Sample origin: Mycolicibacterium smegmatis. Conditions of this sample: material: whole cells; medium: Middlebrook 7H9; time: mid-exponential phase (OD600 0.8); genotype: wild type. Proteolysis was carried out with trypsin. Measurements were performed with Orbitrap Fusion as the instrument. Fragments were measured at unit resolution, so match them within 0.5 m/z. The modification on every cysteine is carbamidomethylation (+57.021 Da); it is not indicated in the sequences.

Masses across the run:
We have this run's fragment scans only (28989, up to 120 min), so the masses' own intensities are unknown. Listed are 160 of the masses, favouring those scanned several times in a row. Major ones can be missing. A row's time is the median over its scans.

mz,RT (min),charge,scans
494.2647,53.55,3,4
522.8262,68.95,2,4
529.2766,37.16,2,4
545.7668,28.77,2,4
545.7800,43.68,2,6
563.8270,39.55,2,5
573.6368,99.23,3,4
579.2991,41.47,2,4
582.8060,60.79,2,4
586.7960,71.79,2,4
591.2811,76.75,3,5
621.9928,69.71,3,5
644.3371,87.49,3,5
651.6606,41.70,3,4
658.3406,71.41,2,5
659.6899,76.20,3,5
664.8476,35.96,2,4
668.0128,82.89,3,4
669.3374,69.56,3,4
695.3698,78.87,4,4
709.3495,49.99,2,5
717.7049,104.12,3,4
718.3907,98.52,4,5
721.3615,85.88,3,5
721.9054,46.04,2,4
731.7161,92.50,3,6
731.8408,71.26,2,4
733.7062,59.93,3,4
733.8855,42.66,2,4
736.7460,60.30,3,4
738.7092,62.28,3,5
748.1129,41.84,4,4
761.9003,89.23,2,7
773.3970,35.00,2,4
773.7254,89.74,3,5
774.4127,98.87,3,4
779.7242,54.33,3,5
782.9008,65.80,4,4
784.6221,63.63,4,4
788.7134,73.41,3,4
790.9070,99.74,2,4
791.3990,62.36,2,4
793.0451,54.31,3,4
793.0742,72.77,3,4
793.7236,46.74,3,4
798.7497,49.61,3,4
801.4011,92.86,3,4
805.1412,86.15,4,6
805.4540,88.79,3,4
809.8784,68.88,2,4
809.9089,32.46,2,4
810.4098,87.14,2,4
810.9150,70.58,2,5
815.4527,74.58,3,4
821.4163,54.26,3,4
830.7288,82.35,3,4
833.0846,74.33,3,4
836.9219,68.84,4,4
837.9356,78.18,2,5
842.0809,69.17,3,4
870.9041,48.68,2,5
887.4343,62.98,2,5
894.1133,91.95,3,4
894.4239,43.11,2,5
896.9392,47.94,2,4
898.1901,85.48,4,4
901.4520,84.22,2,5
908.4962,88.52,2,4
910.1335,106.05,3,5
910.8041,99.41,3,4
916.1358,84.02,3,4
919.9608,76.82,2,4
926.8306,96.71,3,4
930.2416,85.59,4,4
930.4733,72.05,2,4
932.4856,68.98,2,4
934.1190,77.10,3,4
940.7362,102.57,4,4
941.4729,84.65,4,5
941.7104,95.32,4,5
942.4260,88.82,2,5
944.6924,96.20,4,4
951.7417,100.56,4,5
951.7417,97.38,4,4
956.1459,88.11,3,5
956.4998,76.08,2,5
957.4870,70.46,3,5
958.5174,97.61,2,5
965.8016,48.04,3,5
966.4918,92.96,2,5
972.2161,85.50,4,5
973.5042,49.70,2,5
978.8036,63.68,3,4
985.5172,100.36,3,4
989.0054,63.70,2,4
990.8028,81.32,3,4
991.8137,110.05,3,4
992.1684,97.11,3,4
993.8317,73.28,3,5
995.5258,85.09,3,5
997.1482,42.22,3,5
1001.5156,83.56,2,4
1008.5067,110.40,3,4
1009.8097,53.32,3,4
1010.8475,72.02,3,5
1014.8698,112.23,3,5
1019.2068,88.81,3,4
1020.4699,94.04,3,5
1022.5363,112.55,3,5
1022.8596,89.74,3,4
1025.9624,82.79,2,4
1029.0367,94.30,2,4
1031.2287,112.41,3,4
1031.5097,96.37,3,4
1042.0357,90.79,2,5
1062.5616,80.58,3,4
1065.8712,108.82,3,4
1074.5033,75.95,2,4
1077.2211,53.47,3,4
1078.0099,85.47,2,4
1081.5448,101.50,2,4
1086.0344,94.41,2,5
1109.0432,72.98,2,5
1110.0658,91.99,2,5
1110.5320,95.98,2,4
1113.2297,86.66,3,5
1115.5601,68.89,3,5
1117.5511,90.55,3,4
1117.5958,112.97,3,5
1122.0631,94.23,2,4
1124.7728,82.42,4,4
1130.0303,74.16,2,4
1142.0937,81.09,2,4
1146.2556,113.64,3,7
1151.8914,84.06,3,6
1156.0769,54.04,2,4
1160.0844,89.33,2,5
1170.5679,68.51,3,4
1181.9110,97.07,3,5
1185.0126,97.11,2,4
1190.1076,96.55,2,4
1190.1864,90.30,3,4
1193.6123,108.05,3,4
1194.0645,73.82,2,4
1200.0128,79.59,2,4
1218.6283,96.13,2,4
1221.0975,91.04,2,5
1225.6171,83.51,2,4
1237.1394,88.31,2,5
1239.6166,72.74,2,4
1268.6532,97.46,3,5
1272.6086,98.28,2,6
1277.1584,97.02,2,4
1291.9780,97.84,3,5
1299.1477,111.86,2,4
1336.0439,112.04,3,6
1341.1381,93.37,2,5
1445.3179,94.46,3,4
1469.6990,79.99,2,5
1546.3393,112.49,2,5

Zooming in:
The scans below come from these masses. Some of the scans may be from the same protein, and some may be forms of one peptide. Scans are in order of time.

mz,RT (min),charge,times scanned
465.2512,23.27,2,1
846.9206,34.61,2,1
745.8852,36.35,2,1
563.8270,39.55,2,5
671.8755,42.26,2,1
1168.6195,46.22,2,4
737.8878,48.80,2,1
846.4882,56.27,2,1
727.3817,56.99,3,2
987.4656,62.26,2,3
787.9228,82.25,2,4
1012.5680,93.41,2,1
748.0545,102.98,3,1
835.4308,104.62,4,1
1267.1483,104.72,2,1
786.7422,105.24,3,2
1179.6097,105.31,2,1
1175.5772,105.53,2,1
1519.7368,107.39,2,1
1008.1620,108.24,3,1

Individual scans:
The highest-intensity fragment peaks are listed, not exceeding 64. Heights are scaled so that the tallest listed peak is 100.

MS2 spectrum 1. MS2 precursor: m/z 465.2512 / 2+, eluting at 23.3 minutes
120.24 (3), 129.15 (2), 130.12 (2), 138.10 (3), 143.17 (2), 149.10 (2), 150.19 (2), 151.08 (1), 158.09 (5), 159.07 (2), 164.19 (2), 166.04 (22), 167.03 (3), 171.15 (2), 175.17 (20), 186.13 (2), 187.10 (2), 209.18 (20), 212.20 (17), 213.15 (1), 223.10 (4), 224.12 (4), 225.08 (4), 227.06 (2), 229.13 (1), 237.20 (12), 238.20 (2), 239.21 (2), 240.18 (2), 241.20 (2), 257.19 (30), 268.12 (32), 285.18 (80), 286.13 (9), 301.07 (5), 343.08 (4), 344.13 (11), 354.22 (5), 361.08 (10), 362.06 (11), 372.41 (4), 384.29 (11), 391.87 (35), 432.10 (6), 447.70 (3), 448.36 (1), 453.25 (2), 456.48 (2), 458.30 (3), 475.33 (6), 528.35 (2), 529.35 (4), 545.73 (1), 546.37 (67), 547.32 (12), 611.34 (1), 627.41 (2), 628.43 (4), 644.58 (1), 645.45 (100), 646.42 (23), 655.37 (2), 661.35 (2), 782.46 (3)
Sequence: FHVANSVR
Estimated probability: 99%
Source protein: Succinate semialdehyde dehydrogenase (MSMEI_5386, I7G7Z8)
Assignments:
175.17	y1
361.08	y3
475.33	y4
546.37	y5
645.45	y6
782.46	y7
391.87	y7^2
285.18	b2
384.29	b3
158.09	y1-17
458.30	y4-17
529.35	y5-17
627.41	y6-18
257.19	a2
456.48	precursor-18^2
547.32	y5 isotope
646.42	y6 isotope

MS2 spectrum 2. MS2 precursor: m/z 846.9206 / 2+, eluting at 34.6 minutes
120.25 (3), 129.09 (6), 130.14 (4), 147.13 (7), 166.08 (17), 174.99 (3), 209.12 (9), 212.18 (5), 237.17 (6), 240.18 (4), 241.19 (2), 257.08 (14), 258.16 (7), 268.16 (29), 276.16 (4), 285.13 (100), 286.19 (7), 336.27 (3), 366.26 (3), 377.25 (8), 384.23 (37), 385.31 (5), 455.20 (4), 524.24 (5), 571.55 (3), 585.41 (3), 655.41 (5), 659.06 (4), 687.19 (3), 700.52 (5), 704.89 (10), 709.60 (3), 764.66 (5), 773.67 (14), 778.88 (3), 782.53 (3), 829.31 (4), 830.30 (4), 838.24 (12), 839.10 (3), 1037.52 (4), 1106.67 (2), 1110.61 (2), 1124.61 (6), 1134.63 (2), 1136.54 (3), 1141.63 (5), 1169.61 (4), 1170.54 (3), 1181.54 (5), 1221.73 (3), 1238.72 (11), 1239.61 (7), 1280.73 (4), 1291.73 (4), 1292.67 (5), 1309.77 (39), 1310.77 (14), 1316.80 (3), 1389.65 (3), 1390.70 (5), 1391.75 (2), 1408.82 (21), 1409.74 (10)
Compared with scan 1, the neutral mass is about 763.34 Da heavier. Recurring here: scan 1's b2 and b3. Shifted by that mass, divided by the ion's charge: scan 1's y3 to 1124.61 (y9 here), y4 to 1238.72 (y10 here), y5 to 1309.77 (y11 here), y6 to 1408.82 (y12 here), y7^2 to 773.67 (y13^2 here).
Sequence: FHVANSVREEFTEK
Estimated probability: 99%
Source protein: Succinate semialdehyde dehydrogenase (MSMEI_5386, I7G7Z8)
Assignments:
147.13	y1
276.16	y2
377.25	y3
524.24	y4
782.53	y6
1037.52	y8
1124.61	y9
1238.72	y10
1309.77	y11
655.41	y11^2
1408.82	y12
704.89	y12^2
773.67	y13^2
285.13	b2
384.23	b3
455.20	b4
1169.61	b10
1316.80	b11
129.09	y1-18
1106.67	y9-18
1221.73	y10-17
1291.73	y11-18
1292.67	y11-17
1390.70	y12-18
268.16	b2-17
366.26	b3-18
257.08	a2
1141.63	a10
838.24	precursor-18^2
385.31	b3 isotope
1170.54	b10 isotope
1239.61	y10 isotope
1310.77	y11 isotope
1409.74	y12 isotope

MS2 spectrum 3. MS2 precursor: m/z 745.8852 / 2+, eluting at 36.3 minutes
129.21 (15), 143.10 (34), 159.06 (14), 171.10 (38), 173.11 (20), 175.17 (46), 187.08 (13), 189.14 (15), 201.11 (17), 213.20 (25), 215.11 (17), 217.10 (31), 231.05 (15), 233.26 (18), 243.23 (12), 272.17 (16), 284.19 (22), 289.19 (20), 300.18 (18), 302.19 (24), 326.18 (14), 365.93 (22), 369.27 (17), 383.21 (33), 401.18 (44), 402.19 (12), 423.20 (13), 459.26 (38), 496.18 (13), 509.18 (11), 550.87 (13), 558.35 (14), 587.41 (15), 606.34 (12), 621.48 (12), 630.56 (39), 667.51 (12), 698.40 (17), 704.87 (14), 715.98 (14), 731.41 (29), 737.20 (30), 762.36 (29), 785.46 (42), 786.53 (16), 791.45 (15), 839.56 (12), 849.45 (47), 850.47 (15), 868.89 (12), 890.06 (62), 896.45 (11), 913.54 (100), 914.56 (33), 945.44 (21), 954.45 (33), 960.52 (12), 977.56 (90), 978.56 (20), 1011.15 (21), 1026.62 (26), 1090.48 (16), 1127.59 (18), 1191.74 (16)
Sequence: VAETIQSGM(ox)VGINR
Estimated probability: 99%
Source protein: Succinate semialdehyde dehydrogenase (MSMEI_5386, I7G7Z8)
Assignments:
175.17	y1
289.19	y2
402.19	y3
459.26	y4
558.35	y5
762.36	y7
849.45	y8
977.56	y9
1090.48	y10
1191.74	y11
171.10	b2
300.18	b3
401.18	b4
383.21	b4-18
496.18	b5-18
143.10	a2
272.17	a3 or y2-17
850.47	y8 isotope
978.56	y9 isotope

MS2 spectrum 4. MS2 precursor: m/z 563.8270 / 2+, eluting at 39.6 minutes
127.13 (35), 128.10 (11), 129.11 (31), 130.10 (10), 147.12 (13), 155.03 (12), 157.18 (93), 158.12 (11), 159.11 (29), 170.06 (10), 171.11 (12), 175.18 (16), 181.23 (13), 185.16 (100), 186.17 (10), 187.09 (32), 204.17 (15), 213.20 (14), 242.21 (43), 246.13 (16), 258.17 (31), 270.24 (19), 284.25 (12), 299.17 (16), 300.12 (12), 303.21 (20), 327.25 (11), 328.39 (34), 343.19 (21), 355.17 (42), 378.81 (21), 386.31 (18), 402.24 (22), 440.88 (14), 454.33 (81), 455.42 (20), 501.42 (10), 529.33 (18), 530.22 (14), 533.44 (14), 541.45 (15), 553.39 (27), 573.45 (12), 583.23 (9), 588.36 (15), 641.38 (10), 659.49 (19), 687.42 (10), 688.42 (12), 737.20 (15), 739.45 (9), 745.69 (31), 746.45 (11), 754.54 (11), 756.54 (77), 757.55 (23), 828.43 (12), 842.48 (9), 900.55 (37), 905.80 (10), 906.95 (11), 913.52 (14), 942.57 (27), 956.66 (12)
Sequence: ALGEPSAVVVGK
Estimated probability: 99%
Source protein: Electron transfer flavoprotein alpha-subunit (etfA, I7FZT6)
Assignments:
147.12	y1
204.17	y2
303.21	y3
402.24	y4
501.42	y5
659.49	y7
756.54	y8
378.81	y8^2
942.57	y10
185.16	b2
242.21	b3
129.11	y1-18
739.45	y8-17
157.18	a2
343.19	a4
757.55	y8 isotope

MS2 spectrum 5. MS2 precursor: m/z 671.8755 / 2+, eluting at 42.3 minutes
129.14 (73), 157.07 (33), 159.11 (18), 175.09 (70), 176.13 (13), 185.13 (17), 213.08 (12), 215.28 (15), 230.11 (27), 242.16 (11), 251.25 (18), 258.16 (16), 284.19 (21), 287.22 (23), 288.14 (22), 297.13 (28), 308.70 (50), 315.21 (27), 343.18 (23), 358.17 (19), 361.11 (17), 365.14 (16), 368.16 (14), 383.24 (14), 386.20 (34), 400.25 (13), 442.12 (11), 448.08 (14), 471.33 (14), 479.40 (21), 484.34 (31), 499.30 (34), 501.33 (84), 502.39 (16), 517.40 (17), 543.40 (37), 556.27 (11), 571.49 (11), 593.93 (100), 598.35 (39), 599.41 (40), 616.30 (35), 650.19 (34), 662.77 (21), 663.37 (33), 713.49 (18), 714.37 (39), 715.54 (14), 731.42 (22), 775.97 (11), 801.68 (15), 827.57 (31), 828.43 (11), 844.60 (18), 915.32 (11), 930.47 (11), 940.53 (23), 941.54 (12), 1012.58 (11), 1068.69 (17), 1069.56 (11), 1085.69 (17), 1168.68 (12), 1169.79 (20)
Sequence: GVTGALIDDGRLR
Estimated probability: 99%
Source protein: Succinate semialdehyde dehydrogenase (MSMEI_5386, I7G7Z8)
Assignments:
175.09	y1
501.33	y4
616.30	y5
731.42	y6
844.60	y7
479.40	y8^2
1085.69	y10
543.40	y10^2
593.93	y11^2
157.07	b2
258.16	b3
315.21	b4
386.20	b5
499.30	b6
1168.68	b12
484.34	y4-17
598.35	y5-18
714.37	y6-17
940.53	y8-17
297.13	b4-18
368.16	b5-18
129.14	a2
230.11	a3
287.22	a4
358.17	a5
471.33	a6
662.77	precursor-18^2
502.39	y4 isotope
715.54	y6-17 isotope
941.54	y8-17 isotope

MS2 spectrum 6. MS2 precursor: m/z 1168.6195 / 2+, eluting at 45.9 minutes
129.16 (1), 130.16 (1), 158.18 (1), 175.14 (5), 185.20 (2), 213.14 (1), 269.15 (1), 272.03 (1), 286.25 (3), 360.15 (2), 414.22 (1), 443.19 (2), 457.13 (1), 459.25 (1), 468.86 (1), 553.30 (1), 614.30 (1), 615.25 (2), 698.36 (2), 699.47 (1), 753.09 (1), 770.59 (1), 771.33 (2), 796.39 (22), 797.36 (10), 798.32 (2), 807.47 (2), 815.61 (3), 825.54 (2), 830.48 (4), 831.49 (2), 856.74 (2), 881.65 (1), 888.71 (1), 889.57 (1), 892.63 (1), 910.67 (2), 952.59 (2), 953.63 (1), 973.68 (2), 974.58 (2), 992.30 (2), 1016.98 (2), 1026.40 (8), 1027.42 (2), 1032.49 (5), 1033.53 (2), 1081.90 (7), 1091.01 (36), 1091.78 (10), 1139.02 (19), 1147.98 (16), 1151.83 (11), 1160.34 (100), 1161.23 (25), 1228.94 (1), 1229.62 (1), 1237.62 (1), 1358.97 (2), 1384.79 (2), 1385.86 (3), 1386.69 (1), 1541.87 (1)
Sequence: REPAVAGDRPELTEASVVVAGGR
Estimated probability: 99%
Source protein: Electron transfer flavoprotein alpha-subunit (etfA, I7FZT6)
Assignments:
175.14	y1
815.61	y9
1384.79	y14
1026.40	y21^2
1091.01	y22^2
286.25	b2
796.39	b8
1032.49	b10-17
797.36	b8 isotope
1033.53	b10-17 isotope

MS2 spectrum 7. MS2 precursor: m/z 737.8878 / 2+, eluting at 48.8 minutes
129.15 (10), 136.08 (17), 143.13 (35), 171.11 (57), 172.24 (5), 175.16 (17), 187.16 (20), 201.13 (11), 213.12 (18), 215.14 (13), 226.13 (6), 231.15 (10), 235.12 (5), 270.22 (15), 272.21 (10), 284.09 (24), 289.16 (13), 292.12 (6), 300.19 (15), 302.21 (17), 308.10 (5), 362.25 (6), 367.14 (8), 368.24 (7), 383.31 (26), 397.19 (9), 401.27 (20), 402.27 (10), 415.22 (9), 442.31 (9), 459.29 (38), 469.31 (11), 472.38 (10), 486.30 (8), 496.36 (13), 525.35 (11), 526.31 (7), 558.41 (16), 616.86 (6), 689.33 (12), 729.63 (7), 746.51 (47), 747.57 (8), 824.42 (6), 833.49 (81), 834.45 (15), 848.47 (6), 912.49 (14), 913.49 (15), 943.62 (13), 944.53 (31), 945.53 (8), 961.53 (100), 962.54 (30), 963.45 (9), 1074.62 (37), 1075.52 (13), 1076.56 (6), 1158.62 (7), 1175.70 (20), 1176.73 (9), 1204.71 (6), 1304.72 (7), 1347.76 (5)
Relative to scan 3, the neutral mass is about 15.99 Da lighter. Shared peaks include scan 3's b2, b3, b4, y1, y2, y3, y4 and y5. Shifted by that mass: scan 3's y7 to 746.51, y8 to 833.49, y9 to 961.53, y10 to 1074.62, y11 to 1175.70.
Sequence: VAETIQSGMVGINR
Estimated probability: 99%
Source protein: Succinate semialdehyde dehydrogenase (MSMEI_5386, I7G7Z8)
Assignments:
175.16	y1
289.16	y2
402.27	y3
459.29	y4
558.41	y5
689.33	y6
746.51	y7
833.49	y8
961.53	y9
1074.62	y10
1175.70	y11
1304.72	y12
171.11	b2
300.19	b3
401.27	b4
442.31	y4-17
943.62	y9-18
944.53	y9-17
472.38	y9-18^2
383.31	b4-18
496.36	b5-18
143.13	a2
486.30	a5
272.21	a3 or y2-17
747.57	y7 isotope
834.45	y8 isotope
945.53	y9-17 isotope
962.54	y9 isotope
1075.52	y10 isotope
1176.73	y11 isotope

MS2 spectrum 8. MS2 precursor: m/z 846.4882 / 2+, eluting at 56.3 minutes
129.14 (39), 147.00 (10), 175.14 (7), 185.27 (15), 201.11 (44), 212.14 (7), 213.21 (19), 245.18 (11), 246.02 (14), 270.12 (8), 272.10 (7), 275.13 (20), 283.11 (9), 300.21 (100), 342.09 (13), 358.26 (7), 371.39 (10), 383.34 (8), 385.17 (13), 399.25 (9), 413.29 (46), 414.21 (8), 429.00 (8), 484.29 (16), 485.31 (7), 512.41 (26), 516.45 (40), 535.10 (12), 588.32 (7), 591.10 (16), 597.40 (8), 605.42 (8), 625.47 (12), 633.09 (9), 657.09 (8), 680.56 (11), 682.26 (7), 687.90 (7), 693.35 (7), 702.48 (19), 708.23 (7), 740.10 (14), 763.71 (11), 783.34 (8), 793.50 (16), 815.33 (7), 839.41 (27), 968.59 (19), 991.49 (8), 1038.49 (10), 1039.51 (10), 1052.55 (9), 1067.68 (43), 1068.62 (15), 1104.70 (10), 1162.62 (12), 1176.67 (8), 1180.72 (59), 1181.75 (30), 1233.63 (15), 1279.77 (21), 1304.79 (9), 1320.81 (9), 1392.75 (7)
Sequence: AEVLVLVEHADGALKK
Estimated probability: 99%
Source protein: Electron transfer flavoprotein alpha-subunit (etfA, I7FZT6)
Assignments:
275.13	y2
516.45	y5
702.48	y7
839.41	y8
968.59	y9
1067.68	y10
1180.72	y11
591.10	y11^2
1279.77	y12
1392.75	y13
201.11	b2
300.21	b3
413.29	b4
512.41	b5
625.47	b6
1176.67	b11
1233.63	b12
1304.79	b13
129.14	y1-18
371.39	y3-17
1162.62	y11-18
687.90	y13-18^2
272.10	a3
484.29	a5
597.40	a6
414.21	b4 isotope
1068.62	y10 isotope
1181.75	y11 isotope

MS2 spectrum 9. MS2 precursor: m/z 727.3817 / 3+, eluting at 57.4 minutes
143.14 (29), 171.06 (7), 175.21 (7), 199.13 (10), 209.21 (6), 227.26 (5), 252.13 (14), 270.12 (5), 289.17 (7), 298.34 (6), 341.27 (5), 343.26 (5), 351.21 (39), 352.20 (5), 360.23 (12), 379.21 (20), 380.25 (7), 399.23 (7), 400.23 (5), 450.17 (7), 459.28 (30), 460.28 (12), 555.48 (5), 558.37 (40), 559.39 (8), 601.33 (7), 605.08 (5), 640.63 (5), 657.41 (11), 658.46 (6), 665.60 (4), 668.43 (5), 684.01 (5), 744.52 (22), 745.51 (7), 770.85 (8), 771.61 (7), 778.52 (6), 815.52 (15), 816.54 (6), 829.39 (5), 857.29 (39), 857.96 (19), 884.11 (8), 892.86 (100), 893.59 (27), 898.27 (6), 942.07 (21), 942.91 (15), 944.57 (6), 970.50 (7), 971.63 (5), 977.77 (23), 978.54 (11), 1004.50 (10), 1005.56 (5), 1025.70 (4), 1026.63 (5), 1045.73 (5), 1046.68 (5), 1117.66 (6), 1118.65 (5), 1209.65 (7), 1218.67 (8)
Sequence: EPAVAGDRPELTEASVVVAGGR
Estimated probability: 99%
Source protein: Electron transfer flavoprotein alpha-subunit (etfA, I7FZT6)
Assignments:
175.21	y1
289.17	y3
360.23	y4
459.28	y5
558.37	y6
657.41	y7
744.52	y8
815.52	y9
944.57	y10
1045.73	y11
770.85	y15^2
857.29	y17^2
892.86	y18^2
942.07	y19^2
977.77	y20^2
227.26	b2
893.59	b9
343.26	y4-17
209.21	b2-18
379.21	b4-18
1004.50	b10-18
1117.66	b11-18
1218.67	b12-18
199.13	a2
270.12	a3
380.25	b4-18 isotope
460.28	y5 isotope
559.39	y6 isotope
658.46	y7 isotope
745.51	y8 isotope
816.54	y9 isotope
1118.65	b11-18 isotope

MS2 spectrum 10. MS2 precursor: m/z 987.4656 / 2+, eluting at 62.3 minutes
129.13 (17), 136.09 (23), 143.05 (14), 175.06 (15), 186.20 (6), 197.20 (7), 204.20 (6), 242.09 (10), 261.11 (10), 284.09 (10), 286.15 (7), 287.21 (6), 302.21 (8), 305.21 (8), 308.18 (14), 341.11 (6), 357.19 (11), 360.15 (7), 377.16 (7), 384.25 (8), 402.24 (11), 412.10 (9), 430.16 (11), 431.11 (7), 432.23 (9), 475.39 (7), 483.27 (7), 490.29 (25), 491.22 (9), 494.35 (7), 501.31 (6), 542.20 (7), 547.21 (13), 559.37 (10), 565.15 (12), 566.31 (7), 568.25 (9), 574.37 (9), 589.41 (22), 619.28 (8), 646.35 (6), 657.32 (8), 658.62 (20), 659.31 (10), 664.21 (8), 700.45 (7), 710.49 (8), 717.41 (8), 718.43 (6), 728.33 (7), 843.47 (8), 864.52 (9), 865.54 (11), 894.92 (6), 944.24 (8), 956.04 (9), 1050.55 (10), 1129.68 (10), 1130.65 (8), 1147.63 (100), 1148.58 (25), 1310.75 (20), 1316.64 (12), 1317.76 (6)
Sequence: AAVDSGYYPGQ(deam)FQVGQTGK
Estimated probability: 55%
Other contenders: AAVDSGYYPGQFQ(deam)VGQTGK, probability 40%
Source protein: Electron transfer flavoprotein alpha-subunit (etfA, I7FZT6)
Assignments (top candidate):
204.20	y2
305.21	y3
490.29	y5
589.41	y6
717.41	y7
864.52	y8
1050.55	y10
1147.63	y11
574.37	y11^2
1310.75	y12
143.05	b2
242.09	b3
357.19	b4
501.31	b6
664.21	b7
129.13	y1-18
186.20	y2-18
700.45	y7-17
1129.68	y11-18
728.33	y13-18^2
483.27	b6-18
646.35	b7-18
136.09	imm. Y
491.22	y5 isotope
1148.58	y11 isotope

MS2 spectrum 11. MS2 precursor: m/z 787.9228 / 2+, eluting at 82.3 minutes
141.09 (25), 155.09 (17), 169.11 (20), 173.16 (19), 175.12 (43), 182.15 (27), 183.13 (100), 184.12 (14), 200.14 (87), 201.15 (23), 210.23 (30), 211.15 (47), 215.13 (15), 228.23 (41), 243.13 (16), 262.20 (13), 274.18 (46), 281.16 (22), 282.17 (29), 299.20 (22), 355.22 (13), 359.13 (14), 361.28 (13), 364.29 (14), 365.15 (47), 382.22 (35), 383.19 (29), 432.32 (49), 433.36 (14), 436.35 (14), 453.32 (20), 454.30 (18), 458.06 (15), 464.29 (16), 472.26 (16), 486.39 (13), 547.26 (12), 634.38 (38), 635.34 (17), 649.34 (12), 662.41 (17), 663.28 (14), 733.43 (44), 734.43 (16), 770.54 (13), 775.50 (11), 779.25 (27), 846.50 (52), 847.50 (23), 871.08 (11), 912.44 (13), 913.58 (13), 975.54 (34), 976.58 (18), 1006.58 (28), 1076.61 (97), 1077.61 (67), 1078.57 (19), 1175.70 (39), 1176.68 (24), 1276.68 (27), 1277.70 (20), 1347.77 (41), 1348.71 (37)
Sequence: QVATVTELVSDAVSR
Estimated probability: 99%
Source protein: Succinate semialdehyde dehydrogenase (MSMEI_5386, I7G7Z8)
Assignments:
175.12	y1
262.20	y2
361.28	y3
432.32	y4
547.26	y5
634.38	y6
733.43	y7
846.50	y8
975.54	y9
1076.61	y10
1175.70	y11
1276.68	y12
1347.77	y13
228.23	b2
299.20	b3
210.23	b2-18
211.15	b2-17
281.16	b3-18
282.17	b3-17
382.22	b4-18
200.14	a2
913.58	a9
779.25	precursor-18^2
433.36	y4 isotope
635.34	y6 isotope
734.43	y7 isotope
847.50	y8 isotope
976.58	y9 isotope
1077.61	y10 isotope
1176.68	y11 isotope
1277.70	y12 isotope
1348.71	y13 isotope

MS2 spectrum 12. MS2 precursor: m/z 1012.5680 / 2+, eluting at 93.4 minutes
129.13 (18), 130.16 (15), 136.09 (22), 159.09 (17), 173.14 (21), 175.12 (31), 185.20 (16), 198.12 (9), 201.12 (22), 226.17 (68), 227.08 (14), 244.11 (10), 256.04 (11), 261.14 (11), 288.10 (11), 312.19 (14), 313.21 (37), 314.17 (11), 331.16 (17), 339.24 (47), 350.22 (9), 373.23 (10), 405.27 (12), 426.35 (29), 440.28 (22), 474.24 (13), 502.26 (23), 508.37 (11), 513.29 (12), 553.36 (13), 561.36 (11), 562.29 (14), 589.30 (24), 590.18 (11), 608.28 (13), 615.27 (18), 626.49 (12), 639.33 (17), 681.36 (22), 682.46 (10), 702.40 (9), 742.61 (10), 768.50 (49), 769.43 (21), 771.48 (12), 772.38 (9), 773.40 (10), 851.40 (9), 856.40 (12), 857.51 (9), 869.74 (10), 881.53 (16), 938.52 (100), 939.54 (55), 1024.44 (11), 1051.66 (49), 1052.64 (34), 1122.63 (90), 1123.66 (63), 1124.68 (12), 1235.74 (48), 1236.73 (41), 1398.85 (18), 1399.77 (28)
Sequence: TVSPQLYIALGISGAIQHR
Estimated probability: 99%
Source protein: Electron transfer flavoprotein alpha-subunit (etfA, I7FZT6)
Assignments:
175.12	y1
312.19	y2
440.28	y3
553.36	y4
681.36	y6
768.50	y7
881.53	y8
938.52	y9
1051.66	y10
1122.63	y11
1235.74	y12
1398.85	y13
201.12	b2
288.10	b3
513.29	b5
626.49	b6
608.28	b6-18
771.48	b7-18
173.14	a2
136.09	imm. Y
682.46	y6 isotope
769.43	y7 isotope
939.54	y9 isotope
1052.64	y10 isotope
1123.66	y11 isotope
1236.73	y12 isotope

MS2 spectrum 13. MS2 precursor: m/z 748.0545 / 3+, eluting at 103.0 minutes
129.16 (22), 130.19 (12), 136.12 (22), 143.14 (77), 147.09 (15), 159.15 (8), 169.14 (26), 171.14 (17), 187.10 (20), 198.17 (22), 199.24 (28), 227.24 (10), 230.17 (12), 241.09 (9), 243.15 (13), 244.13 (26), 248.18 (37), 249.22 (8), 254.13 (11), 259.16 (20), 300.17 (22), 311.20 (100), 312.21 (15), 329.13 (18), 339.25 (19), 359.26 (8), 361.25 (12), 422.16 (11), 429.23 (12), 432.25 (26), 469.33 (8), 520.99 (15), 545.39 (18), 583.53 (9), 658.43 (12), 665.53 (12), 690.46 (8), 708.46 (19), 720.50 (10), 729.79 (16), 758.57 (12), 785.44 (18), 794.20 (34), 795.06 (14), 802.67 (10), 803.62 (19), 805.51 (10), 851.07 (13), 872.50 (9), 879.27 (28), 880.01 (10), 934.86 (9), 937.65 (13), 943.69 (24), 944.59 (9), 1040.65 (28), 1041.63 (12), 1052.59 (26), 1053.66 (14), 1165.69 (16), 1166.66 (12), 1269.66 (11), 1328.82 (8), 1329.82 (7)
Sequence: EGGIEGIEEYLDTKYIALTK
Estimated probability: 99%
Source protein: Succinate semialdehyde dehydrogenase (MSMEI_5386, I7G7Z8)
Assignments:
147.09	y1
248.18	y2
361.25	y3
432.25	y4
545.39	y5
708.46	y6
937.65	y8
469.33	y8^2
1052.59	y9
1165.69	y10
583.53	y10^2
1328.82	y11
794.20	y13^2
879.27	y15^2
943.69	y16^2
187.10	b2
244.13	b3
785.44	b8
129.16	y1-18
230.17	y2-18
690.46	y6-18
169.14	b2-18
339.25	b4-18
159.15	a2
136.12	imm. Y
1053.66	y9 isotope
1166.66	y10 isotope
1329.82	y11 isotope

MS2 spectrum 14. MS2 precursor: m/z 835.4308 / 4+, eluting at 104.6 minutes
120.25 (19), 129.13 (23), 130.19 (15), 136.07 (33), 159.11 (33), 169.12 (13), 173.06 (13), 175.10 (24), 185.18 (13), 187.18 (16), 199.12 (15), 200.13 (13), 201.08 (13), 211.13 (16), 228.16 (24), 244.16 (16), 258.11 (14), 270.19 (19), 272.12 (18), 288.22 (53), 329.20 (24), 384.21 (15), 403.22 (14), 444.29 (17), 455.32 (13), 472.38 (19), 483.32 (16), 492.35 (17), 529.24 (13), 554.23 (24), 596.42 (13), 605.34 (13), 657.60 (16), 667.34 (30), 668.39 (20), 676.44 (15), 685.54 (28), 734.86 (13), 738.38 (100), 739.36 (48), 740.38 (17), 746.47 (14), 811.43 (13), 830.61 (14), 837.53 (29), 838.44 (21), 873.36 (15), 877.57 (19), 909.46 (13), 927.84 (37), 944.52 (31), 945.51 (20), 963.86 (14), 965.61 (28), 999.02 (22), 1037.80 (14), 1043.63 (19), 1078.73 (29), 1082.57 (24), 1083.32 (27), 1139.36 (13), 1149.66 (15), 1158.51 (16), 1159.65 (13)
Sequence: APGASAVIYGGVDATGVVFDGVDAALQVPHTDIR
Estimated probability: 99%
Source protein: Formate-dependent phosphoribosylglycinamide formyltransferase (purT, A0R2Y2)
Assignments:
175.10	y1
288.22	y2
403.22	y3
738.38	y6
837.53	y7
965.61	y8
483.32	y8^2
1078.73	y9
1149.66	y10
746.47	y14^2
877.57	y16^2
169.12	b2
384.21	b5
455.32	b6
554.23	b7
667.34	b8
830.61	b9
944.52	b11
1043.63	b12
1158.51	b13
270.19	y2-18
120.25	imm. F
136.07	imm. Y
739.36	y6 isotope
945.51	b11 isotope
1159.65	b13 isotope

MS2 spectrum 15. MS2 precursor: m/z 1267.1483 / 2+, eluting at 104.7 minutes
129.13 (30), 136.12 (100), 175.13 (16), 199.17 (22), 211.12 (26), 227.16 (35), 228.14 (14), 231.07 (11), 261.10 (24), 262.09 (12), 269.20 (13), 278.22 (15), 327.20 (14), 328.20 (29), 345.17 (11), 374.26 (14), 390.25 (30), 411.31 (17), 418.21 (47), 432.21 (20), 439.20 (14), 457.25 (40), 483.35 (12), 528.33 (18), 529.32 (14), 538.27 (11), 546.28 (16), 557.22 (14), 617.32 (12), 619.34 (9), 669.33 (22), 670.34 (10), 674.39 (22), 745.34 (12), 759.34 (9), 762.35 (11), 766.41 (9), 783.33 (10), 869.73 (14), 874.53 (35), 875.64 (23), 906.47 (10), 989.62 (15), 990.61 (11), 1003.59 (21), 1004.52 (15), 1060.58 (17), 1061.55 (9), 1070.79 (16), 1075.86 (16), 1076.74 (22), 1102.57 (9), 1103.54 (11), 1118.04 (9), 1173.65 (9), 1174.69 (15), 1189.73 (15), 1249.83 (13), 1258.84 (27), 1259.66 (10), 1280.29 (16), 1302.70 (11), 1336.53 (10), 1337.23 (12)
Sequence: GVGSAENFKIVEELADSLGGAVGASR
Estimated probability: 98%
Source protein: Electron transfer flavoprotein alpha-subunit (etfA, I7FZT6)
Assignments:
175.13	y1
390.25	y4
617.32	y7
674.39	y8
874.53	y10
989.62	y11
1060.58	y12
1173.65	y13
1302.70	y14
762.35	b8
1003.59	b10
1102.57	b11
483.35	b6-18
745.34	b8-17
129.13	a2
875.64	y10 isotope
990.61	y11 isotope
1004.52	b10 isotope
1061.55	y12 isotope

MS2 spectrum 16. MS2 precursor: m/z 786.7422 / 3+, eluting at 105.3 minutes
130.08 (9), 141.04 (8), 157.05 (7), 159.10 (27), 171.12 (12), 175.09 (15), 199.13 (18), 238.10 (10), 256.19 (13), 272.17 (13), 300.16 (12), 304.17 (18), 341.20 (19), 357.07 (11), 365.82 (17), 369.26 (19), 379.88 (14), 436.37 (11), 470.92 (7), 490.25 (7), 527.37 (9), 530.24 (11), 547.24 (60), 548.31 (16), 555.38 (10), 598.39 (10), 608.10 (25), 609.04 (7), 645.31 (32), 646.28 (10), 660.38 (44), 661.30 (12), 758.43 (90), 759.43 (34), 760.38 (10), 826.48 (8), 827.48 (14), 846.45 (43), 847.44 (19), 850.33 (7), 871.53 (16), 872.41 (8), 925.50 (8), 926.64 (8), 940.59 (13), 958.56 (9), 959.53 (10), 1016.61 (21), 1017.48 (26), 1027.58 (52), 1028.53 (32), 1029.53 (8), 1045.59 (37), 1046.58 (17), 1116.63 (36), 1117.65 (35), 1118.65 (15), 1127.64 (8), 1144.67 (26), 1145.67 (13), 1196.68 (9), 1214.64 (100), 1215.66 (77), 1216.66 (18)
Sequence: MRIEDLISSVPTGLWIGGEER
Estimated probability: 99%
Source protein: Succinate semialdehyde dehydrogenase (MSMEI_5386, I7G7Z8)
Assignments:
175.09	y1
304.17	y2
490.25	y4
547.24	y5
660.38	y6
846.45	y7
959.53	y8
1016.61	y9
1214.64	y11
608.10	y11^2
645.31	b5
758.43	b6
379.88	b6^2
871.53	b7
436.37	b7^2
958.56	b8
1045.59	b9
1144.67	b10
850.33	b15^2
157.05	y1-18
1196.68	y11-18
940.59	b8-18
470.92	b8-18^2
1127.64	b10-17
530.24	b4 or y5-17
159.10	imm. W
548.31	y5 isotope
646.28	b5 isotope
661.30	y6 isotope
759.43	b6 isotope
847.44	y7 isotope
872.41	b7 isotope
1046.58	b9 isotope
1145.67	b10 isotope
1215.66	y11 isotope

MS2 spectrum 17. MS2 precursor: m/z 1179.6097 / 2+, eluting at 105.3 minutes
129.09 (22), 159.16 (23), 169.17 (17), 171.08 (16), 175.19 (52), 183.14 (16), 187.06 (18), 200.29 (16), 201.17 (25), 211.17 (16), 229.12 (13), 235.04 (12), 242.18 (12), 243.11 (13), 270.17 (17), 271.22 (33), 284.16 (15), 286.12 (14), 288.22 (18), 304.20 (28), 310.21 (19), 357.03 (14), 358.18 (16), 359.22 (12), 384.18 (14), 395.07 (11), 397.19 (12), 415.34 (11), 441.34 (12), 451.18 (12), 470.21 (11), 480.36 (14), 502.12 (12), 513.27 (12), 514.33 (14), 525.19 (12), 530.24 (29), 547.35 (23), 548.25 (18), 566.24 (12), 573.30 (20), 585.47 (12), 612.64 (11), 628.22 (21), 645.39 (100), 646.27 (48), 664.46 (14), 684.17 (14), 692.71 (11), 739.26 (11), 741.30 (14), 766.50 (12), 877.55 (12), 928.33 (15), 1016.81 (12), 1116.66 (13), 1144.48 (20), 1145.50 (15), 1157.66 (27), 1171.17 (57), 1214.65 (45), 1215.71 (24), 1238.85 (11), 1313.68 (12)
The same neutral mass as scan 16, at another charge and at about the same time. Recurring here: that scan's b5, y1, y2, y5 and y11.
Sequence: MRIEDLISSVPTGLWIGGEER
Estimated probability: 90%
Source protein: Succinate semialdehyde dehydrogenase (MSMEI_5386, I7G7Z8)
Assignments:
175.19	y1
304.20	y2
547.35	y5
1214.65	y11
1313.68	y12
288.22	b2
645.39	b5
270.17	b2-18
271.22	b2-17
384.18	b3-17
513.27	b4-17
1116.66	a10
530.24	b4 or y5-17
159.16	imm. W
646.27	b5 isotope
1215.71	y11 isotope

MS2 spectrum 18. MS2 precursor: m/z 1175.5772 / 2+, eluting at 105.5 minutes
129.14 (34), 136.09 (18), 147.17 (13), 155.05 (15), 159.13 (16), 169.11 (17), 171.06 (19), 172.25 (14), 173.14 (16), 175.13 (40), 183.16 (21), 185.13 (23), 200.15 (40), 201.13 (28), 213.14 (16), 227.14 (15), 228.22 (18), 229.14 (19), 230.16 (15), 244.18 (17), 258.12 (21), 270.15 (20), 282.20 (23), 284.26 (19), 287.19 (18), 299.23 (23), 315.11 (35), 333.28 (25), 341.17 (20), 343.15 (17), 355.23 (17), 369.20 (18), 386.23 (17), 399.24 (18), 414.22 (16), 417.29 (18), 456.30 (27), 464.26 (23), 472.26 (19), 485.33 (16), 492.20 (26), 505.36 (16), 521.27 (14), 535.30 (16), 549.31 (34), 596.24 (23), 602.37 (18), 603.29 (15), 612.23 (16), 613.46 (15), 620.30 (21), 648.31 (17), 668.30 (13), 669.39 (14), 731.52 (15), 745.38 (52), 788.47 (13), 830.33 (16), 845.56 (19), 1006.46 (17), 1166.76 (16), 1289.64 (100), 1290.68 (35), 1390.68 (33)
Sequence: QAVGPCYAITPWNFPLAMGTR
Estimated probability: 99%
Source protein: Succinate semialdehyde dehydrogenase (MSMEI_5386, I7G7Z8)
Assignments:
175.13	y1
333.28	y3
464.26	y4
535.30	y5
648.31	y6
745.38	y7
1006.46	y9
1289.64	y11
1390.68	y12
200.15	b2
299.23	b3
183.16	b2-17
282.20	b3-17
596.24	b6-17
830.33	b8-17
1166.76	precursor-18^2
136.09	imm. Y
159.13	imm. W
1290.68	y11 isotope

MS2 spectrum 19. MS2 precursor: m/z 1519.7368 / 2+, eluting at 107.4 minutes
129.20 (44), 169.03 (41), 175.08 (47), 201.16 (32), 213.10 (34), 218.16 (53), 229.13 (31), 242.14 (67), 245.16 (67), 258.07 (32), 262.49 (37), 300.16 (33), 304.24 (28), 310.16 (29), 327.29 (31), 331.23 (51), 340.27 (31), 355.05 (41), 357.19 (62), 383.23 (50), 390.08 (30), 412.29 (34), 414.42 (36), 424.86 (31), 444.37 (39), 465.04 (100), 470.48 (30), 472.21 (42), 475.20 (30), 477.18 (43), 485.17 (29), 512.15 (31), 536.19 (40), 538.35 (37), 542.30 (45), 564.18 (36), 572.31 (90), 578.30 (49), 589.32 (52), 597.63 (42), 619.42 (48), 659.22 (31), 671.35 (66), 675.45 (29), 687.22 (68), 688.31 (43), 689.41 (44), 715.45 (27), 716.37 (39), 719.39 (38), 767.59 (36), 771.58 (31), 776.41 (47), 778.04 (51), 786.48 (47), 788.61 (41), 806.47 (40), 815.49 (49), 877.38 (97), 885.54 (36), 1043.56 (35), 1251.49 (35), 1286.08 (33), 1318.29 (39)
Sequence: TSM(ox)ELGGNAPFIVFDDADVDAAVDGAILAK
Estimated probability: 90%
Source protein: Succinate semialdehyde dehydrogenase (MSMEI_5386, I7G7Z8)
Assignments:
218.16	y2
331.23	y3
444.37	y4
572.31	y6
786.48	y8
1043.56	y11
465.04	b4
578.30	b5
806.47	b8
877.38	b9

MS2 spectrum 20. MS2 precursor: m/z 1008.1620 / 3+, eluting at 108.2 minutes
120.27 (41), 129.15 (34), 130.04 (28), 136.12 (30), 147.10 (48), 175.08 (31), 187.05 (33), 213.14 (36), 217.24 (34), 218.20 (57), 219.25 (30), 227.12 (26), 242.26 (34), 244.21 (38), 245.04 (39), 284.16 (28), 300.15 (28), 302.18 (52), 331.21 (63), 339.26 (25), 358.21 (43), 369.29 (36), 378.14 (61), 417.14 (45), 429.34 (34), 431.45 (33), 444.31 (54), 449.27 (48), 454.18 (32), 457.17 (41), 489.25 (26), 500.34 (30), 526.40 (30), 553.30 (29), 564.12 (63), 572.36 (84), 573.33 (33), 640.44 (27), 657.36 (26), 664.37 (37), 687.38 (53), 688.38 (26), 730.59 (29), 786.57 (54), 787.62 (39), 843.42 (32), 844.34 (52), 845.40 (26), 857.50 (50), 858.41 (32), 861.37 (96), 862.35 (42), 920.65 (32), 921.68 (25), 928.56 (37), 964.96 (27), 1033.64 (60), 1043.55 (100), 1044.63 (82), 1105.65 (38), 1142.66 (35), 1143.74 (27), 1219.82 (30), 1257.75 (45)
Compared with scan 19, this peptide measures about 15.99 Da lighter. Recurring here: scan 19's y2, y3, y4, y6, y8 and y11. Moved by the same mass: that scan's b4 to 449.27, b9 to 861.37.
Sequence: TSMELGGNAPFIVFDDADVDAAVDGAILAK
Estimated probability: 99%
Source protein: Succinate semialdehyde dehydrogenase (MSMEI_5386, I7G7Z8)
Assignments:
147.10	y1
218.20	y2
331.21	y3
444.31	y4
572.36	y6
687.38	y7
786.57	y8
857.50	y9
928.56	y10
1043.55	y11
1142.66	y12
1257.75	y13
449.27	b4
861.37	b9
553.30	b11^2
573.33	y6 isotope
688.38	y7 isotope
858.41	y9 isotope
862.35	b9 isotope
1044.63	y11 isotope
1143.74	y12 isotope

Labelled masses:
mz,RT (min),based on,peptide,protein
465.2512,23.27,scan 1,FHVANSVR,Succinate semialdehyde dehydrogenase (I7G7Z8)
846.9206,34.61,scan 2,FHVANSVREEFTEK,Succinate semialdehyde dehydrogenase (I7G7Z8)
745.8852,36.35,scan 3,VAETIQSGM(ox)VGINR,Succinate semialdehyde dehydrogenase (I7G7Z8)
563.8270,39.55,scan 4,ALGEPSAVVVGK,etfA
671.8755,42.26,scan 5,GVTGALIDDGRLR,Succinate semialdehyde dehydrogenase (I7G7Z8)
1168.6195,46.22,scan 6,REPAVAGDRPELTEASVVVAGGR,etfA
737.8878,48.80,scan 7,VAETIQSGMVGINR,Succinate semialdehyde dehydrogenase (I7G7Z8)
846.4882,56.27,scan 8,AEVLVLVEHADGALKK,etfA
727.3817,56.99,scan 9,EPAVAGDRPELTEASVVVAGGR,etfA
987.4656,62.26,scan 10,AAVDSGYYPGQ(deam)FQVGQTGK (site uncertain),etfA
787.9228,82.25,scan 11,QVATVTELVSDAVSR,Succinate semialdehyde dehydrogenase (I7G7Z8)
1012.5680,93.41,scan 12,TVSPQLYIALGISGAIQHR,etfA
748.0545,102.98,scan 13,EGGIEGIEEYLDTKYIALTK,Succinate semialdehyde dehydrogenase (I7G7Z8)
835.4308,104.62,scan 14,APGASAVIYGGVDATGVVFDGVDAALQVPHTDIR,purT
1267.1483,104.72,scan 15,GVGSAENFKIVEELADSLGGAVGASR,etfA
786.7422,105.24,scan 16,MRIEDLISSVPTGLWIGGEER,Succinate semialdehyde dehydrogenase (I7G7Z8)
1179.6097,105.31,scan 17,MRIEDLISSVPTGLWIGGEER,Succinate semialdehyde dehydrogenase (I7G7Z8)
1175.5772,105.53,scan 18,QAVGPCYAITPWNFPLAMGTR,Succinate semialdehyde dehydrogenase (I7G7Z8)
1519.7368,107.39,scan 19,TSM(ox)ELGGNAPFIVFDDADVDAAVDGAILAK,Succinate semialdehyde dehydrogenase (I7G7Z8)
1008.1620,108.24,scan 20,TSMELGGNAPFIVFDDADVDAAVDGAILAK,Succinate semialdehyde dehydrogenase (I7G7Z8)

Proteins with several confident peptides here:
- Scans 1, 2, 3, 5, 7, 11, 13, 16, 17, 18, 19 and 20: 9 peptides of Succinate semialdehyde dehydrogenase (MSMEI_5386, I7G7Z8). These scans cover residues 1-21, 144-164, 215-227, 252-281, 295-308, 336-350, 429-442 and 463-482 of its 482 residues.
- Scans 4, 6, 8, 9, 10, 12 and 15: 7 peptides of Electron transfer flavoprotein alpha-subunit (etfA, I7FZT6). These scans cover residues 2-17, 28-39 and 184-270 of its 318 residues.